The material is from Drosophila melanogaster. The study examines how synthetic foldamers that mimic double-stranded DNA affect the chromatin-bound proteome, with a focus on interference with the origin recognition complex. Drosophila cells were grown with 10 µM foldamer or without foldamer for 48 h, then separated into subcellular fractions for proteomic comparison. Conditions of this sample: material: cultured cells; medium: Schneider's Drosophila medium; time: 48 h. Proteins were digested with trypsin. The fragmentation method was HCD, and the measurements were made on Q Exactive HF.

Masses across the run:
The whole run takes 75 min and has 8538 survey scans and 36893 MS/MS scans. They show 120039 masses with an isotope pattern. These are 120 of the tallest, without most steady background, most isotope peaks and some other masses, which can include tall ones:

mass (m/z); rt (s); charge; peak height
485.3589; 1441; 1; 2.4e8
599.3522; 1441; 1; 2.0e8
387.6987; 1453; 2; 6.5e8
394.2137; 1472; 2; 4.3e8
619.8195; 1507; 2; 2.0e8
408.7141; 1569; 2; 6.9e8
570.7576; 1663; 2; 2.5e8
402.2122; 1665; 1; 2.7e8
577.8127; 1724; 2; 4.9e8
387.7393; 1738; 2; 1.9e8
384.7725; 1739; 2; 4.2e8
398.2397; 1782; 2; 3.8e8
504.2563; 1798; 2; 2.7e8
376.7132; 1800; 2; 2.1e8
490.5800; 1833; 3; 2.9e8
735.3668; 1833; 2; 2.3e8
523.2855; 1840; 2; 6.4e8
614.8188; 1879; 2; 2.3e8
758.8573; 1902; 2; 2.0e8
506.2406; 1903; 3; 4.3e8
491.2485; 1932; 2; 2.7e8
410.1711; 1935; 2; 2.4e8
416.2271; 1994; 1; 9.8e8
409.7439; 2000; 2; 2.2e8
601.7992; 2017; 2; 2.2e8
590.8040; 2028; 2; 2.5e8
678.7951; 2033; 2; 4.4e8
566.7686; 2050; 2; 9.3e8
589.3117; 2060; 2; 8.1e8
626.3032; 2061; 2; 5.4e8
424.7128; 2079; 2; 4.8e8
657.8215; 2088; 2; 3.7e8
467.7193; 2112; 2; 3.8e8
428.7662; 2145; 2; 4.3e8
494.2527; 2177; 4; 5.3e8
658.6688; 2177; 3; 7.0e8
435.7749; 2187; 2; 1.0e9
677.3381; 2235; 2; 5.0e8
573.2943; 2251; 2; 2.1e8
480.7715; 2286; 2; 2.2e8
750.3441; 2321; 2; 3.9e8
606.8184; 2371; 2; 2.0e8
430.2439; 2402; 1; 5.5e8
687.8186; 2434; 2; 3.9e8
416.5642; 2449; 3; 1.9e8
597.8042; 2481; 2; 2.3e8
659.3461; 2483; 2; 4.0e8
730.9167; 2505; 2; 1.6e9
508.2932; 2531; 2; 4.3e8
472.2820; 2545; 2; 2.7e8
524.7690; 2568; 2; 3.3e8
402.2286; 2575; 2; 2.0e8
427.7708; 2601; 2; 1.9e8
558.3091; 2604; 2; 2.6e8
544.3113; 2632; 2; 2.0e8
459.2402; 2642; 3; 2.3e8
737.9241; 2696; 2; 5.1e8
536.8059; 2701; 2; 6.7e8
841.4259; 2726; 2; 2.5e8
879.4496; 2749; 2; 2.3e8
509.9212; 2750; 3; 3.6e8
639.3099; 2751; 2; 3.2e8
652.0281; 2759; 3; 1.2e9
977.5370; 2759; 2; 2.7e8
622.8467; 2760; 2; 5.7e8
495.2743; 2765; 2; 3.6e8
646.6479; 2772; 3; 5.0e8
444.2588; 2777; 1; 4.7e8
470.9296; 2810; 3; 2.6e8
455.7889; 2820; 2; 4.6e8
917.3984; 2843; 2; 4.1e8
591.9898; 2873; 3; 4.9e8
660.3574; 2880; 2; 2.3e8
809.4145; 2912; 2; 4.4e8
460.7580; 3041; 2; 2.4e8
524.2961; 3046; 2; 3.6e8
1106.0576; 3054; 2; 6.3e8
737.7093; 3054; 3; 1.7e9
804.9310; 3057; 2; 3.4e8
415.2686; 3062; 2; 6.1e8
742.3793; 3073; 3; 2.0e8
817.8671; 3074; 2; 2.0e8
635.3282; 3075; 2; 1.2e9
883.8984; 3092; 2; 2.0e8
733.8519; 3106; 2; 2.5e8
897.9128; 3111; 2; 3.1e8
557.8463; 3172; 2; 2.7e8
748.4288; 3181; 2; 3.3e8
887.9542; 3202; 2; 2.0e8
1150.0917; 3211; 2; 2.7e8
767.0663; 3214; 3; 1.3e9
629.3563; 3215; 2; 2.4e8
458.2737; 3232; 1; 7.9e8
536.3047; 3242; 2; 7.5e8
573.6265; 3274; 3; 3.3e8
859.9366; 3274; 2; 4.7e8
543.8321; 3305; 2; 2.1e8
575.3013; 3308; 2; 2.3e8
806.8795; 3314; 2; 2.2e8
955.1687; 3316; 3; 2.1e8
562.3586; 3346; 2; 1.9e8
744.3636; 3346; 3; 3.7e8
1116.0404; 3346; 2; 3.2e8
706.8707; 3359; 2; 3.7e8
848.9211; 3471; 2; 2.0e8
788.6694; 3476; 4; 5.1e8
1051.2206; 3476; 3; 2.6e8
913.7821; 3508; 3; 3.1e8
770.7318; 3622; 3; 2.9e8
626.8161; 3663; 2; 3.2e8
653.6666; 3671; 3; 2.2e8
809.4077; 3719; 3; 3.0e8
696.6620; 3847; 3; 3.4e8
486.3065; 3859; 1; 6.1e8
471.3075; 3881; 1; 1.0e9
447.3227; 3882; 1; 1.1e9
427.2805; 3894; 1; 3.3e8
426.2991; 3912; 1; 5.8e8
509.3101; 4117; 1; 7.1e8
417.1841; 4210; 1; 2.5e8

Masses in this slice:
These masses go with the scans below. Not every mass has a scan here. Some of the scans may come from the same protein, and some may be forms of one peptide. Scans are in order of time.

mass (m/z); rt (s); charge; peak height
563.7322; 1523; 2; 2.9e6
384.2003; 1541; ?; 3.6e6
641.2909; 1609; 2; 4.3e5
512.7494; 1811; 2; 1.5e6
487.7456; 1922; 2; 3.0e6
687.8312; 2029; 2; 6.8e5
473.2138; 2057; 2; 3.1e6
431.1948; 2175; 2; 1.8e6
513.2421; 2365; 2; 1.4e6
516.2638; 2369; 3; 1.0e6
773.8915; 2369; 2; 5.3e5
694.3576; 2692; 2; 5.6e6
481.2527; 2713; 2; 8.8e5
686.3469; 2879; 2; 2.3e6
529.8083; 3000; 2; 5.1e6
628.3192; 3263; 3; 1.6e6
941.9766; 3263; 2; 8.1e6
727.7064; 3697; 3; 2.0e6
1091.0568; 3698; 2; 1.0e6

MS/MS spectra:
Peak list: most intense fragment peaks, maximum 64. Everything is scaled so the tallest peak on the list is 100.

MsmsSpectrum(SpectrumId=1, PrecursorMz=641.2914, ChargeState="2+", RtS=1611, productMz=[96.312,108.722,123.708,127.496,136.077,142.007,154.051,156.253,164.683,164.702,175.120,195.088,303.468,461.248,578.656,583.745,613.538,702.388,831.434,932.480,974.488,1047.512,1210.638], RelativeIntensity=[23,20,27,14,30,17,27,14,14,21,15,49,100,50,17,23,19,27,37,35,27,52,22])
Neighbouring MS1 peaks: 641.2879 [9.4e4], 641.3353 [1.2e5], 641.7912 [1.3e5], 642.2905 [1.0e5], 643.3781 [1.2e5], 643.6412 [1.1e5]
Plausible peptides:
1. SM[Oxidation]DTEQLGTGAR	0.99
Protein: Uncharacterized protein, isoform B (Dmel\CG7737, A0A0B4LET0)
Marked peaks: 175.120 is y1, 461.248 is y5, 702.388 is y7, 831.434 is y8, 932.480 is y9, 1047.512 is y10

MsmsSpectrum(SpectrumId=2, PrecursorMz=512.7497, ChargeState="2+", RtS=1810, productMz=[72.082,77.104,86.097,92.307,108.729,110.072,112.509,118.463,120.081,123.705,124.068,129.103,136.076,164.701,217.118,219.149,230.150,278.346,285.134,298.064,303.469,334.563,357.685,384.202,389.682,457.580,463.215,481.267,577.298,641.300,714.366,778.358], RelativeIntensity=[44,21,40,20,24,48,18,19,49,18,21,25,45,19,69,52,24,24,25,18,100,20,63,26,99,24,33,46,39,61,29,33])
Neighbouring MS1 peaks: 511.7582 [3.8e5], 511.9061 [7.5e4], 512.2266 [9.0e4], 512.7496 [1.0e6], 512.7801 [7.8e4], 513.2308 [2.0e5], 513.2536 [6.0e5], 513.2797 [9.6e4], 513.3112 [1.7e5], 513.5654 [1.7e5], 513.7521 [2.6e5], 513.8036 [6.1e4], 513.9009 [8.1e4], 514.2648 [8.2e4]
Plausible peptides:
1. VFHAEFM[Oxidation]K	0.90
Protein: alanine transaminase (Alat, Q8T9D5)
Marked peaks: 72.082 is immonium V, 110.072 is immonium H, 120.081 is immonium F, 129.103 is y1-H2O, 219.149 is a2, 230.150 is y2-CH4SO, 357.685 is y6-CH4SO 2+, 384.202 is b3, 389.682 is y6 2+, 463.215 is y7 2+, 577.298 is y5-CH4SO, 641.300 is y5, 778.358 is y6

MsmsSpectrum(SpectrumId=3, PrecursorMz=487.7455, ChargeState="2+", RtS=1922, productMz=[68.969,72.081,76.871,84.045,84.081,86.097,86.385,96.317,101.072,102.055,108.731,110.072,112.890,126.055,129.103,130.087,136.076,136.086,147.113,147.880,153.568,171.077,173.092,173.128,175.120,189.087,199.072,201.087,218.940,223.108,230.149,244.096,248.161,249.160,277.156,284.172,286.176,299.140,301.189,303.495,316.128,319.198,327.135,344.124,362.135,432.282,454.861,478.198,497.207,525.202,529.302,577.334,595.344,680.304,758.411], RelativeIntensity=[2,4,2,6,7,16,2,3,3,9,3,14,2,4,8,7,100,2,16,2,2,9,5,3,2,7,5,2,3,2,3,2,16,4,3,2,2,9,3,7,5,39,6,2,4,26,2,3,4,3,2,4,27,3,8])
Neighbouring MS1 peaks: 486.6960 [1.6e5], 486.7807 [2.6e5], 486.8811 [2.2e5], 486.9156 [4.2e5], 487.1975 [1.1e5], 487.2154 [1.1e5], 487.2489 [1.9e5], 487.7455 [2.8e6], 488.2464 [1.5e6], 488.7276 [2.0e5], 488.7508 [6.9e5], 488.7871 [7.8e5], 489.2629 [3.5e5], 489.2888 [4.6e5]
Plausible peptides:
1. ESYYIATK	0.99
Protein: IP11040p (Dmel\CG18547, Q9VGF3)
Marked peaks: 84.045 is immonium E-H2O, 84.081 is immonium K-NH3, 86.097 is immonium L/I, 102.055 is a1, 129.103 is y1-H2O, 130.087 is y1-NH3, 136.076 is immonium Y, 147.113 is y1, 173.092 is AT internal, 189.087 is a2, 199.072 is b2-H2O, 230.149 is y2-H2O, 248.161 is y2, 249.160 is YI-CO internal, 277.156 is YI internal, 286.176 is IAT internal, 299.140 is YY-CO internal, 301.189 is y3-H2O, 319.198 is y3, 327.135 is YY internal, 362.135 is b3-H2O, 432.282 is y4, 525.202 is b4-H2O, 577.334 is y5-H2O, 595.344 is y5, 758.411 is y6

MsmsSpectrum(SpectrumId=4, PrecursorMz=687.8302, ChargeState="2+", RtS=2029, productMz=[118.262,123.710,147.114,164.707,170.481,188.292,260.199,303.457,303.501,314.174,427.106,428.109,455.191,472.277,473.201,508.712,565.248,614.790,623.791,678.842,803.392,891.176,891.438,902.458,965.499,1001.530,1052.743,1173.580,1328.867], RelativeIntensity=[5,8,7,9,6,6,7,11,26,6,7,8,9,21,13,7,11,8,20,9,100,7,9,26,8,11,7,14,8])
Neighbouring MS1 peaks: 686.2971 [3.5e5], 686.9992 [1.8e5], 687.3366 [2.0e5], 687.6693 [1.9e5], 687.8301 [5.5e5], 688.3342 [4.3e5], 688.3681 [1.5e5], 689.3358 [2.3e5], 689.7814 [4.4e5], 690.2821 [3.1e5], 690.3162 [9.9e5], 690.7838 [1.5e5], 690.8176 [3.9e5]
Plausible peptides:
1. SNGDVVPEEVSSR	0.90
Protein: Uncharacterized protein, isoform B (Dmel\CG7737, A0A0B4LET0)
Marked peaks: 314.174 is DVV internal, 455.191 is b5-H2O, 473.201 is b5, 803.392 is y7, 902.458 is y8, 1001.530 is y9, 1173.580 is y11

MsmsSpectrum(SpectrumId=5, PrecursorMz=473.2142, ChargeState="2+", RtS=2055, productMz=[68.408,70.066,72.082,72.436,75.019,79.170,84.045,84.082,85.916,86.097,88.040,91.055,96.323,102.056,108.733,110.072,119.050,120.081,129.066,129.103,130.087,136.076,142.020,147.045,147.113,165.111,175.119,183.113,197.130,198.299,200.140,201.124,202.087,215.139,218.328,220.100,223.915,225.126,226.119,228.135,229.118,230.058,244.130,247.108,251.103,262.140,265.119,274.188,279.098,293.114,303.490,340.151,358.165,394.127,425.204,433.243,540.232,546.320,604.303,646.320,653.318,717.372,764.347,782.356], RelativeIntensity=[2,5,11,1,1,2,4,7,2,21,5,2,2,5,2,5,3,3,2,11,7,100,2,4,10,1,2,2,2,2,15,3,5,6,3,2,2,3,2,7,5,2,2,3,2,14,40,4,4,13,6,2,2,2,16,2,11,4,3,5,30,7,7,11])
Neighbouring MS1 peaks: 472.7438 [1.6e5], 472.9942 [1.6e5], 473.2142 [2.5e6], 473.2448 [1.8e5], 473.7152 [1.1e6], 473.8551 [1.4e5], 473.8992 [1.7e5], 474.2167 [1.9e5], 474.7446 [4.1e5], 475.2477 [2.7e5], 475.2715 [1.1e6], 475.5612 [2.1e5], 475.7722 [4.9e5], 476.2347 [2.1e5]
Plausible peptides:
1. YELDYDK	0.99
Protein: IP11040p (Dmel\CG18547, Q9VGF3)
Marked peaks: 84.045 is immonium E-H2O, 84.082 is immonium K-NH3, 86.097 is immonium L/I, 88.040 is immonium D, 102.056 is immonium E, 129.103 is y1-H2O, 130.087 is y1-NH3, 136.076 is immonium Y, 147.113 is y1, 201.124 is LD-CO internal, 229.118 is LD internal, 244.130 is y2-H2O, 251.103 is DY-CO internal, 262.140 is y2, 265.119 is a2, 279.098 is DY internal, 293.114 is b2, 340.151 is ELD-H2O internal, 358.165 is ELD internal, 394.127 is DYD internal, 425.204 is y3, 540.232 is y4, 653.318 is y5, 764.347 is y6-H2O, 782.356 is y6

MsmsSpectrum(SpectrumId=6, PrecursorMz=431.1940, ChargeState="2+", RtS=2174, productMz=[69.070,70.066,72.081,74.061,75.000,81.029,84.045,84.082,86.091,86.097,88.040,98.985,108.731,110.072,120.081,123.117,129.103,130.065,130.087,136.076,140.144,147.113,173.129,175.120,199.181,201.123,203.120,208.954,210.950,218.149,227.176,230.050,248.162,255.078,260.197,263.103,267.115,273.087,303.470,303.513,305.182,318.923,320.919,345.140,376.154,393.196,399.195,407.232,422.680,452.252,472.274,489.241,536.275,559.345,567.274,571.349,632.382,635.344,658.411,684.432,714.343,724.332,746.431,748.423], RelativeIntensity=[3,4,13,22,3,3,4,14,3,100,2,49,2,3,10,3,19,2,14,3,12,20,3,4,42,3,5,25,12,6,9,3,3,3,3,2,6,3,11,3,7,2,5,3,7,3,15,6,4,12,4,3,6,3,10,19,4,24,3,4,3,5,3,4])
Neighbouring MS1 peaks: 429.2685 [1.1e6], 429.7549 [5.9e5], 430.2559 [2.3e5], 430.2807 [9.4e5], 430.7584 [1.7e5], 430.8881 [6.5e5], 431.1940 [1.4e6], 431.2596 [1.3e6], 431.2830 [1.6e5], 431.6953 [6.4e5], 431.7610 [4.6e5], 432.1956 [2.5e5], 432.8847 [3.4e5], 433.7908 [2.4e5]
Plausible peptides:
1. M[Oxidation]FDFSAK	0.99
Protein: IP11040p (Dmel\CG18547, Q9VGF3)
Marked peaks: 84.082 is immonium K-NH3, 88.040 is immonium D, 120.081 is immonium F, 129.103 is y1-H2O, 130.087 is y1-NH3, 147.113 is y1, 201.123 is y2-NH3, 218.149 is y2, 267.115 is a2, 305.182 is y3, 399.195 is prec-CH4SO 2+, 422.680 is prec-NH3 2+, 452.252 is y4, 567.274 is y5, 714.343 is y6
Further peaks fit a co-eluting peptide: IIVEM[Oxidation]IK/2 at m/z 431.26, with 227.176 is b2, 260.197 is y2, 407.232 is y3, 536.275 is y4, 635.344 is y5, 748.423 is y6

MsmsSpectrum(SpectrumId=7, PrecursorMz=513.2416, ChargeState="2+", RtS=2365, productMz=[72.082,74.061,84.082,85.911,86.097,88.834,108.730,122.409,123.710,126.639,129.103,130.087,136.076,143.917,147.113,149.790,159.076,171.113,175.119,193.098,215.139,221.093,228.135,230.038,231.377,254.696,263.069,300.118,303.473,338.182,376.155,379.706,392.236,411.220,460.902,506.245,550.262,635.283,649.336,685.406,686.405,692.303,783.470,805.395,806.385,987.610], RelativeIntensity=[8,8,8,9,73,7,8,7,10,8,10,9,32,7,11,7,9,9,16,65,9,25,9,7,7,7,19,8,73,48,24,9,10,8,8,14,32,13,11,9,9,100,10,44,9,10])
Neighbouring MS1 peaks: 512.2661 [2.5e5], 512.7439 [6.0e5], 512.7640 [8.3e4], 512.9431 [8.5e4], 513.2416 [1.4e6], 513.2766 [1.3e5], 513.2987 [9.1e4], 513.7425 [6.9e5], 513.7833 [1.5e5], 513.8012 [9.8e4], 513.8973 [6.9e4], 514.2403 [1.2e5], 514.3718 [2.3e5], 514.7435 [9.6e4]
Plausible peptides:
1. GYLGEC[+58.0055]GIR	0.90
Protein: alanine transaminase (Alat, Q8T9D5)
Marked peaks: 86.097 is immonium L/I, 136.076 is immonium Y, 171.113 is LG internal, 175.119 is y1, 193.098 is a2, 221.093 is b2, 506.245 is y4, 635.283 is y5, 692.303 is y6, 805.395 is y7

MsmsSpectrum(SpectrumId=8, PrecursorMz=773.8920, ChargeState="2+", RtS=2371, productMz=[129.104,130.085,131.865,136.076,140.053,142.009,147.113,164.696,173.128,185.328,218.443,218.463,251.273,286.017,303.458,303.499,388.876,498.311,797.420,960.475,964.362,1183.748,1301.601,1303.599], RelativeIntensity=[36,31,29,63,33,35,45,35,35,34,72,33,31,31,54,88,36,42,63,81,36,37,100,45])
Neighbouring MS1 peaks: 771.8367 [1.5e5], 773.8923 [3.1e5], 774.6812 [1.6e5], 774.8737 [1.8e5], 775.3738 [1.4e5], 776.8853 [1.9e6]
Plausible peptides:
1. RLLDSPDYPEDVK	0.90
Protein: alanine transaminase (Alat, Q8T9D5)
Marked peaks: 129.104 is y1-H2O, 130.085 is y1-NH3, 136.076 is immonium Y, 147.113 is y1, 498.311 is b4, 797.420 is b7, 960.475 is b8, 1301.601 is b11

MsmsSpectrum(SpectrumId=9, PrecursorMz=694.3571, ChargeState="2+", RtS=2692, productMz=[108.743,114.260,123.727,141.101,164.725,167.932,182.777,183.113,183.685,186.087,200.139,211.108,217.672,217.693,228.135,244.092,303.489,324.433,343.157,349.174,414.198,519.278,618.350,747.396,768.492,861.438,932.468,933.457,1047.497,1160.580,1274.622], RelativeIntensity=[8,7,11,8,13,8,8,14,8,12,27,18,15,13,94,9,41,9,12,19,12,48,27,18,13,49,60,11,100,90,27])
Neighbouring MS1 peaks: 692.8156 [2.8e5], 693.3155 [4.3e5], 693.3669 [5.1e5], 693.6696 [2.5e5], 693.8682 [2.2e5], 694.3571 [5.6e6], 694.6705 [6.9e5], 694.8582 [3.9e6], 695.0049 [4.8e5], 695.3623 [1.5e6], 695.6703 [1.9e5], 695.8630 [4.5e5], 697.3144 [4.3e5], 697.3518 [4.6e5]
Plausible peptides:
1. INLDANEVGLSDK	0.99
Protein: IP11040p (Dmel\CG18547, Q9VGF3)
Marked peaks: 186.087 is AN internal, 200.139 is a2, 211.108 is b2-NH3, 228.135 is b2, 244.092 is NE internal, 349.174 is y3, 414.198 is NLDA internal, 519.278 is y5, 618.350 is y6, 747.396 is y7, 861.438 is y8, 932.468 is y9, 1047.497 is y10, 1160.580 is y11, 1274.622 is y12

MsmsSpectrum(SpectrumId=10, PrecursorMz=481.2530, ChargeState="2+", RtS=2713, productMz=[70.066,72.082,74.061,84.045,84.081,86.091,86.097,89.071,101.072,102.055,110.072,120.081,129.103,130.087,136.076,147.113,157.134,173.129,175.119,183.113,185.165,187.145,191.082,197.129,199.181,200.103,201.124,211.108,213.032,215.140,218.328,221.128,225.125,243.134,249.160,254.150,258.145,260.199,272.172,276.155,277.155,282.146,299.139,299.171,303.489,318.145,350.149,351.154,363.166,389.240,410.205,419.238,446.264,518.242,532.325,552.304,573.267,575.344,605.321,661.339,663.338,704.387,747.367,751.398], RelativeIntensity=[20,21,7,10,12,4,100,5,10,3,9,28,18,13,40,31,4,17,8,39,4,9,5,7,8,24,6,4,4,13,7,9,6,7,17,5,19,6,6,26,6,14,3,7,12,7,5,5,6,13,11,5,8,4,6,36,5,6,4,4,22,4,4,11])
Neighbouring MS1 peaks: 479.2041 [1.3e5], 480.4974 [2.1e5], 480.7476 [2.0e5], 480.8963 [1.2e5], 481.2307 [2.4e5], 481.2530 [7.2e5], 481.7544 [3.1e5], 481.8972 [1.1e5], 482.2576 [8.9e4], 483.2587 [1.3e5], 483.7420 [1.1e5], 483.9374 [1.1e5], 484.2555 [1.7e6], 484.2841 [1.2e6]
Plausible peptides:
1. [Gln->pyro-Glu]-QVAQYIEK	0.99
Protein: alanine transaminase (Alat, Q8T9D5)
Marked peaks: 72.082 is immonium V, 84.045 is a1, 84.081 is immonium K-NH3, 86.097 is immonium L/I, 101.072 is immonium Q, 102.055 is immonium E, 129.103 is y1-H2O, 130.087 is y1-NH3, 136.076 is immonium Y, 147.113 is y1, 183.113 is a2, 200.103 is AQ internal, 211.108 is b2, 215.140 is IE-CO internal, 225.125 is IE-H2O internal, 243.134 is IE internal, 249.160 is YI-CO internal, 254.150 is a3, 258.145 is y2-H2O, 276.155 is y2, 277.155 is YI internal, 282.146 is b3, 299.171 is VAQ internal, 363.166 is AQY internal, 389.240 is y3, 410.205 is b4, 552.304 is y4, 573.267 is b5, 663.338 is y5-NH3, 751.398 is y6

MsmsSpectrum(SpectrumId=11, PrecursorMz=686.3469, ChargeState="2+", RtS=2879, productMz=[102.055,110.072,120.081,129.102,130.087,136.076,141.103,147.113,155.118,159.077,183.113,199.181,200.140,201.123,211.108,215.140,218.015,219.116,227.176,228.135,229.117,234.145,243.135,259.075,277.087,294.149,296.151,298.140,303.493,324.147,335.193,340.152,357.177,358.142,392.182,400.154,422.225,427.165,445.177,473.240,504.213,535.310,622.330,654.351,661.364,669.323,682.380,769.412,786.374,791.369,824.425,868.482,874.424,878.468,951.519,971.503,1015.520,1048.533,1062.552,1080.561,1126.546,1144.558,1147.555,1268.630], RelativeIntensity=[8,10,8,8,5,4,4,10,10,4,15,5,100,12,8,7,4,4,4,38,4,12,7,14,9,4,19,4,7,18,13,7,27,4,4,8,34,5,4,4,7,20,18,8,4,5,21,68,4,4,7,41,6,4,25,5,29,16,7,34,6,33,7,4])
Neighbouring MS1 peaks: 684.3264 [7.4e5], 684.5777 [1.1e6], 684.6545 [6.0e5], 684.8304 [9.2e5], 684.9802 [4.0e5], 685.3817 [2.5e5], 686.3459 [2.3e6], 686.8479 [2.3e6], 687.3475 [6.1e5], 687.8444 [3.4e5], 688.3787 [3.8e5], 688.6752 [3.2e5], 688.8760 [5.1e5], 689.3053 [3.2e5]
Plausible peptides:
1. NLEM[Oxidation]VSFLSTSK	0.99
Protein: alanine transaminase (Alat, Q8T9D5)
Marked peaks: 102.055 is immonium E, 120.081 is immonium F, 129.102 is y1-H2O, 130.087 is y1-NH3, 147.113 is y1, 183.113 is LS-H2O internal, 200.140 is a2, 201.123 is LS internal, 211.108 is b2-NH3, 215.140 is LE-CO internal, 228.135 is b2, 234.145 is y2, 243.135 is LE internal, 259.075 is EM[Oxidation]-H2O internal, 277.087 is EM[Oxidation] internal, 335.193 is y3, 340.152 is b3-NH3, 357.177 is b3, 422.225 is y4, 504.213 is b4, 535.310 is y5, 654.351 is prec-CH4SO 2+, 682.380 is y6, 769.412 is y7, 868.482 is y8, 951.519 is y9-CH4SO, 1015.520 is y9, 1080.561 is y10-CH4SO, 1126.546 is y10-H2O, 1144.558 is y10

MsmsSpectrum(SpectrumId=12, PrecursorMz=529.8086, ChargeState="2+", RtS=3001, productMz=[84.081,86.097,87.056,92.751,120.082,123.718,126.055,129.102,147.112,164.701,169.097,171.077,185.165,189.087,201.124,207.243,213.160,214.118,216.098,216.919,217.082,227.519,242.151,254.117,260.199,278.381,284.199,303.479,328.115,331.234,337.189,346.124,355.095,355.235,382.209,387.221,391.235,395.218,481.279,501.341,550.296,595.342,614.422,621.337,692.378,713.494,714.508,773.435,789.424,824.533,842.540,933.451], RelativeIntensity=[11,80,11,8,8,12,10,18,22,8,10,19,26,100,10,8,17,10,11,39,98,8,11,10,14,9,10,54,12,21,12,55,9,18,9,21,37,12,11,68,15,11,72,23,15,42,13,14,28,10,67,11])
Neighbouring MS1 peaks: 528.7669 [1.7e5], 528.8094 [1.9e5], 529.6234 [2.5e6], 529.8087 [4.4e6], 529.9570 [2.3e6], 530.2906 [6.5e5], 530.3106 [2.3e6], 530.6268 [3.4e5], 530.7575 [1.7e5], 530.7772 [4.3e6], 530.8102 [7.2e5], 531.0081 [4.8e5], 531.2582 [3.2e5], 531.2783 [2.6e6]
Plausible peptides:
1. SEEVLGLALK	0.99
Protein: IP11040p (Dmel\CG18547, Q9VGF3)
Marked peaks: 84.081 is immonium K-NH3, 86.097 is immonium L/I, 129.102 is y1-H2O, 147.112 is y1, 185.165 is VL-CO internal, 189.087 is a2, 213.160 is VL internal, 217.082 is b2, 242.151 is GLA internal, 260.199 is y2, 284.199 is LGL internal, 328.115 is b3-H2O, 331.234 is y3, 346.124 is b3, 355.235 is LGLA internal, 501.341 is y5, 614.422 is y6, 713.494 is y7, 824.533 is y8-H2O, 842.540 is y8

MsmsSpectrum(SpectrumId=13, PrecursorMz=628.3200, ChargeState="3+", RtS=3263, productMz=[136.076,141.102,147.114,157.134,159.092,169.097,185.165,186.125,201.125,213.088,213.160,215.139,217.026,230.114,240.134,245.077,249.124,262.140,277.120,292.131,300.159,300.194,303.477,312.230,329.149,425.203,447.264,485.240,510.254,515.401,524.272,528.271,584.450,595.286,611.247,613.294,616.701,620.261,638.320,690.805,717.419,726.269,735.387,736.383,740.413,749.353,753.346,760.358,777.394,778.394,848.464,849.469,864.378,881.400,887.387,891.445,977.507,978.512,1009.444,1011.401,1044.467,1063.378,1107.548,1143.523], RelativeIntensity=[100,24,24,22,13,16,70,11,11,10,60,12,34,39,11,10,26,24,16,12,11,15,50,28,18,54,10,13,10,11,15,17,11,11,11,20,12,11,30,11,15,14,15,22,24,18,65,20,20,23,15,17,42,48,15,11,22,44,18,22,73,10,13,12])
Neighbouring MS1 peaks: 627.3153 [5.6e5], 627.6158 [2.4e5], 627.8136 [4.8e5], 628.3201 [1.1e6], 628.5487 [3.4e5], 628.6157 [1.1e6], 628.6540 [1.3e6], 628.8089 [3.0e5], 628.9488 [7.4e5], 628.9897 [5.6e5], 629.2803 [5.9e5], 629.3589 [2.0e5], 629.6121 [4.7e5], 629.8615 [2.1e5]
Plausible peptides:
1. VLVLADEVYQDNVYDK	0.99
Protein: alanine transaminase (Alat, Q8T9D5)
Marked peaks: 136.076 is immonium Y, 147.114 is y1, 185.165 is a2, 213.160 is b2, 245.077 is DE internal, 262.140 is y2, 292.131 is YQ internal, 312.230 is b3, 425.203 is y3, 524.272 is y4, 638.320 is y5, 740.413 is b7, 753.346 is y6, 864.378 is y7-NH3, 881.400 is y7, 1044.467 is y8, 1143.523 is y9

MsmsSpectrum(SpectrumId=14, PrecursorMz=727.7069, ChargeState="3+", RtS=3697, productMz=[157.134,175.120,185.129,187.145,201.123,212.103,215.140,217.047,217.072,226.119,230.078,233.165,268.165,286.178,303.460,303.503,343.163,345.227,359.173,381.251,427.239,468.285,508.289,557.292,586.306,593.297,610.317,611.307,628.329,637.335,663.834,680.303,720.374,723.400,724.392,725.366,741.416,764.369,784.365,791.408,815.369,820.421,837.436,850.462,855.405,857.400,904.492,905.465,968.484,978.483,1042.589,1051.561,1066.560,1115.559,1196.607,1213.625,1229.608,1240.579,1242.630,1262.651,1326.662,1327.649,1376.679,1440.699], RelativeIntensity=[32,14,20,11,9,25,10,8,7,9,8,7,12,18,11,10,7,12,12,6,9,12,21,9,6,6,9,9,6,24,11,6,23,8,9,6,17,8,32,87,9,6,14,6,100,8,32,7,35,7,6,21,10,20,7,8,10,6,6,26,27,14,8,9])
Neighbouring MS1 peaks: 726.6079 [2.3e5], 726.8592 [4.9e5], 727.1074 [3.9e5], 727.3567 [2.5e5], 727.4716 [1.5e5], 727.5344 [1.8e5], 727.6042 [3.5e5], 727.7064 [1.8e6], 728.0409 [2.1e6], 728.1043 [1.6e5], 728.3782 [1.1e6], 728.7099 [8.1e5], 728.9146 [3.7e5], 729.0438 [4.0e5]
Plausible peptides:
1. ALTLDNINPNFIAM[Oxidation]EYAVR	0.99
Protein: alanine transaminase (Alat, Q8T9D5)
Marked peaks: 157.134 is a2, 175.120 is y1, 185.129 is b2, 187.145 is LT-CO internal, 212.103 is NP internal, 215.140 is LT internal, 230.078 is DN internal, 268.165 is b3-H2O, 286.178 is b3, 343.163 is LDN internal, 345.227 is y3, 359.173 is PNF internal, 381.251 is b4-H2O, 508.289 is y4, 610.317 is b6-H2O, 611.307 is b6-NH3, 628.329 is b6, 637.335 is y5, 663.834 is y11 2+, 720.374 is y6-CH4SO, 723.400 is b7-H2O, 724.392 is b7-NH3, 741.416 is b7, 784.365 is y6, 791.408 is y7-CH4SO, 855.405 is y7, 904.492 is y8-CH4SO, 968.484 is y8, 1051.561 is y9-CH4SO, 1066.560 is b10, 1115.559 is y9, 1196.607 is b11-NH3, 1213.625 is b11, 1229.608 is y10, 1262.651 is y11-CH4SO, 1326.662 is y11, 1440.699 is y12

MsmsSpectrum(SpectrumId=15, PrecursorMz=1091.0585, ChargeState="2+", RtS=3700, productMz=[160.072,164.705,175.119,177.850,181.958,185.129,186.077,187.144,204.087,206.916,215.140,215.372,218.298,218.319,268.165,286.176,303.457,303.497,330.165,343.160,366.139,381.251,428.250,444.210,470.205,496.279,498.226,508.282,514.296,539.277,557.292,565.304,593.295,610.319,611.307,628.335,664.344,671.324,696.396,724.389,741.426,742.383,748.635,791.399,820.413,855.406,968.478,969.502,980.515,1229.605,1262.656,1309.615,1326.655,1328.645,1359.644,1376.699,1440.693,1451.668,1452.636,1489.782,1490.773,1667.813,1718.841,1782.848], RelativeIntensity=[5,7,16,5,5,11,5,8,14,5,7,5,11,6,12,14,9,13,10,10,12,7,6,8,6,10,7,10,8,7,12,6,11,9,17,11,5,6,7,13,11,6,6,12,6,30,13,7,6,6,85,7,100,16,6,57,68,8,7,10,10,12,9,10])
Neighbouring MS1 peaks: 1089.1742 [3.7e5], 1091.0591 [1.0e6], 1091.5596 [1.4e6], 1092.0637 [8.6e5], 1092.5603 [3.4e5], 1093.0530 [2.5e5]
Same neutral mass as scan 14, at another charge and at about the same time. Recurring here: that scan's b7, y1, y4, y7, y8, y10, y11 and y12.
Plausible peptides:
1. ALTLDNINPNFIAM[Oxidation]EYAVR	0.99
Protein: alanine transaminase (Alat, Q8T9D5)
Marked peaks: 175.119 is y1, 185.129 is b2, 187.144 is LT-CO internal, 215.140 is LT internal, 268.165 is b3-H2O, 286.176 is b3, 330.165 is TLD internal, 343.160 is LDN internal, 381.251 is b4-H2O, 444.210 is TLDN internal, 496.279 is b5-H2O, 508.282 is y4, 514.296 is b5, 610.319 is b6-H2O, 611.307 is b6-NH3, 628.335 is b6, 724.389 is b7-NH3, 741.426 is b7, 855.406 is y7, 968.478 is y8, 1229.605 is y10, 1262.656 is y11-CH4SO, 1309.615 is y11-NH3, 1326.655 is y11, 1376.699 is y12-CH4SO, 1440.693 is y12, 1489.782 is y13-CH4SO, 1490.773 is y13-CH4SO 13C, 1667.813 is y14, 1782.848 is y15

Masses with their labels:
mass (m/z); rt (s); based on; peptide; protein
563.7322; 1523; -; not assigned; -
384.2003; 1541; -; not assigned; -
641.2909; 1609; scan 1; SM[Oxidation]DTEQLGTGAR; Uncharacterized protein, isoform B (A0A0B4LET0)
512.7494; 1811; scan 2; VFHAEFM[Oxidation]K; Alat
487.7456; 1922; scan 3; ESYYIATK; IP11040p (Q9VGF3)
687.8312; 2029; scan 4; SNGDVVPEEVSSR; Uncharacterized protein, isoform B (A0A0B4LET0)
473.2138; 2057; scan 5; YELDYDK; IP11040p (Q9VGF3)
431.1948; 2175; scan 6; M[Oxidation]FDFSAK; IP11040p (Q9VGF3)
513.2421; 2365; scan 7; GYLGEC[+58.0055]GIR; Alat
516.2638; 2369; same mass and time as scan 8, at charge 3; RLLDSPDYPEDVK; Alat
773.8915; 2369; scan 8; RLLDSPDYPEDVK; Alat
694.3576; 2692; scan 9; INLDANEVGLSDK; IP11040p (Q9VGF3)
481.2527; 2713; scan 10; [Gln->pyro-Glu]-QVAQYIEK; Alat
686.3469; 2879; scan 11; NLEM[Oxidation]VSFLSTSK; Alat
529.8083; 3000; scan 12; SEEVLGLALK; IP11040p (Q9VGF3)
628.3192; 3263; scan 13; VLVLADEVYQDNVYDK; Alat
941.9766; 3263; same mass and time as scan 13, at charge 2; VLVLADEVYQDNVYDK; Alat
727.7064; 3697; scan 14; ALTLDNINPNFIAM[Oxidation]EYAVR; Alat
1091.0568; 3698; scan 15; ALTLDNINPNFIAM[Oxidation]EYAVR; Alat

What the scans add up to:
- Scans 1 and 4: 2 peptides of Uncharacterized protein, isoform B (Dmel\CG7737, A0A0B4LET0). These scans cover residues 135-147 and 452-463 of its 543 residues.
- Scans 2, 7, 8, 10, 11, 13, 14 and 15: 7 peptides of alanine transaminase (Alat, Q8T9D5). These scans cover residues 93-111, 166-178, 208-215, 340-355, 375-395 and 558-565 of its 568 residues.
- Scans 3, 5, 6, 9 and 12: 5 peptides of IP11040p (Dmel\CG18547, Q9VGF3). These scans cover residues 81-90, 95-102, 106-119 and 299-311 of its 345 residues.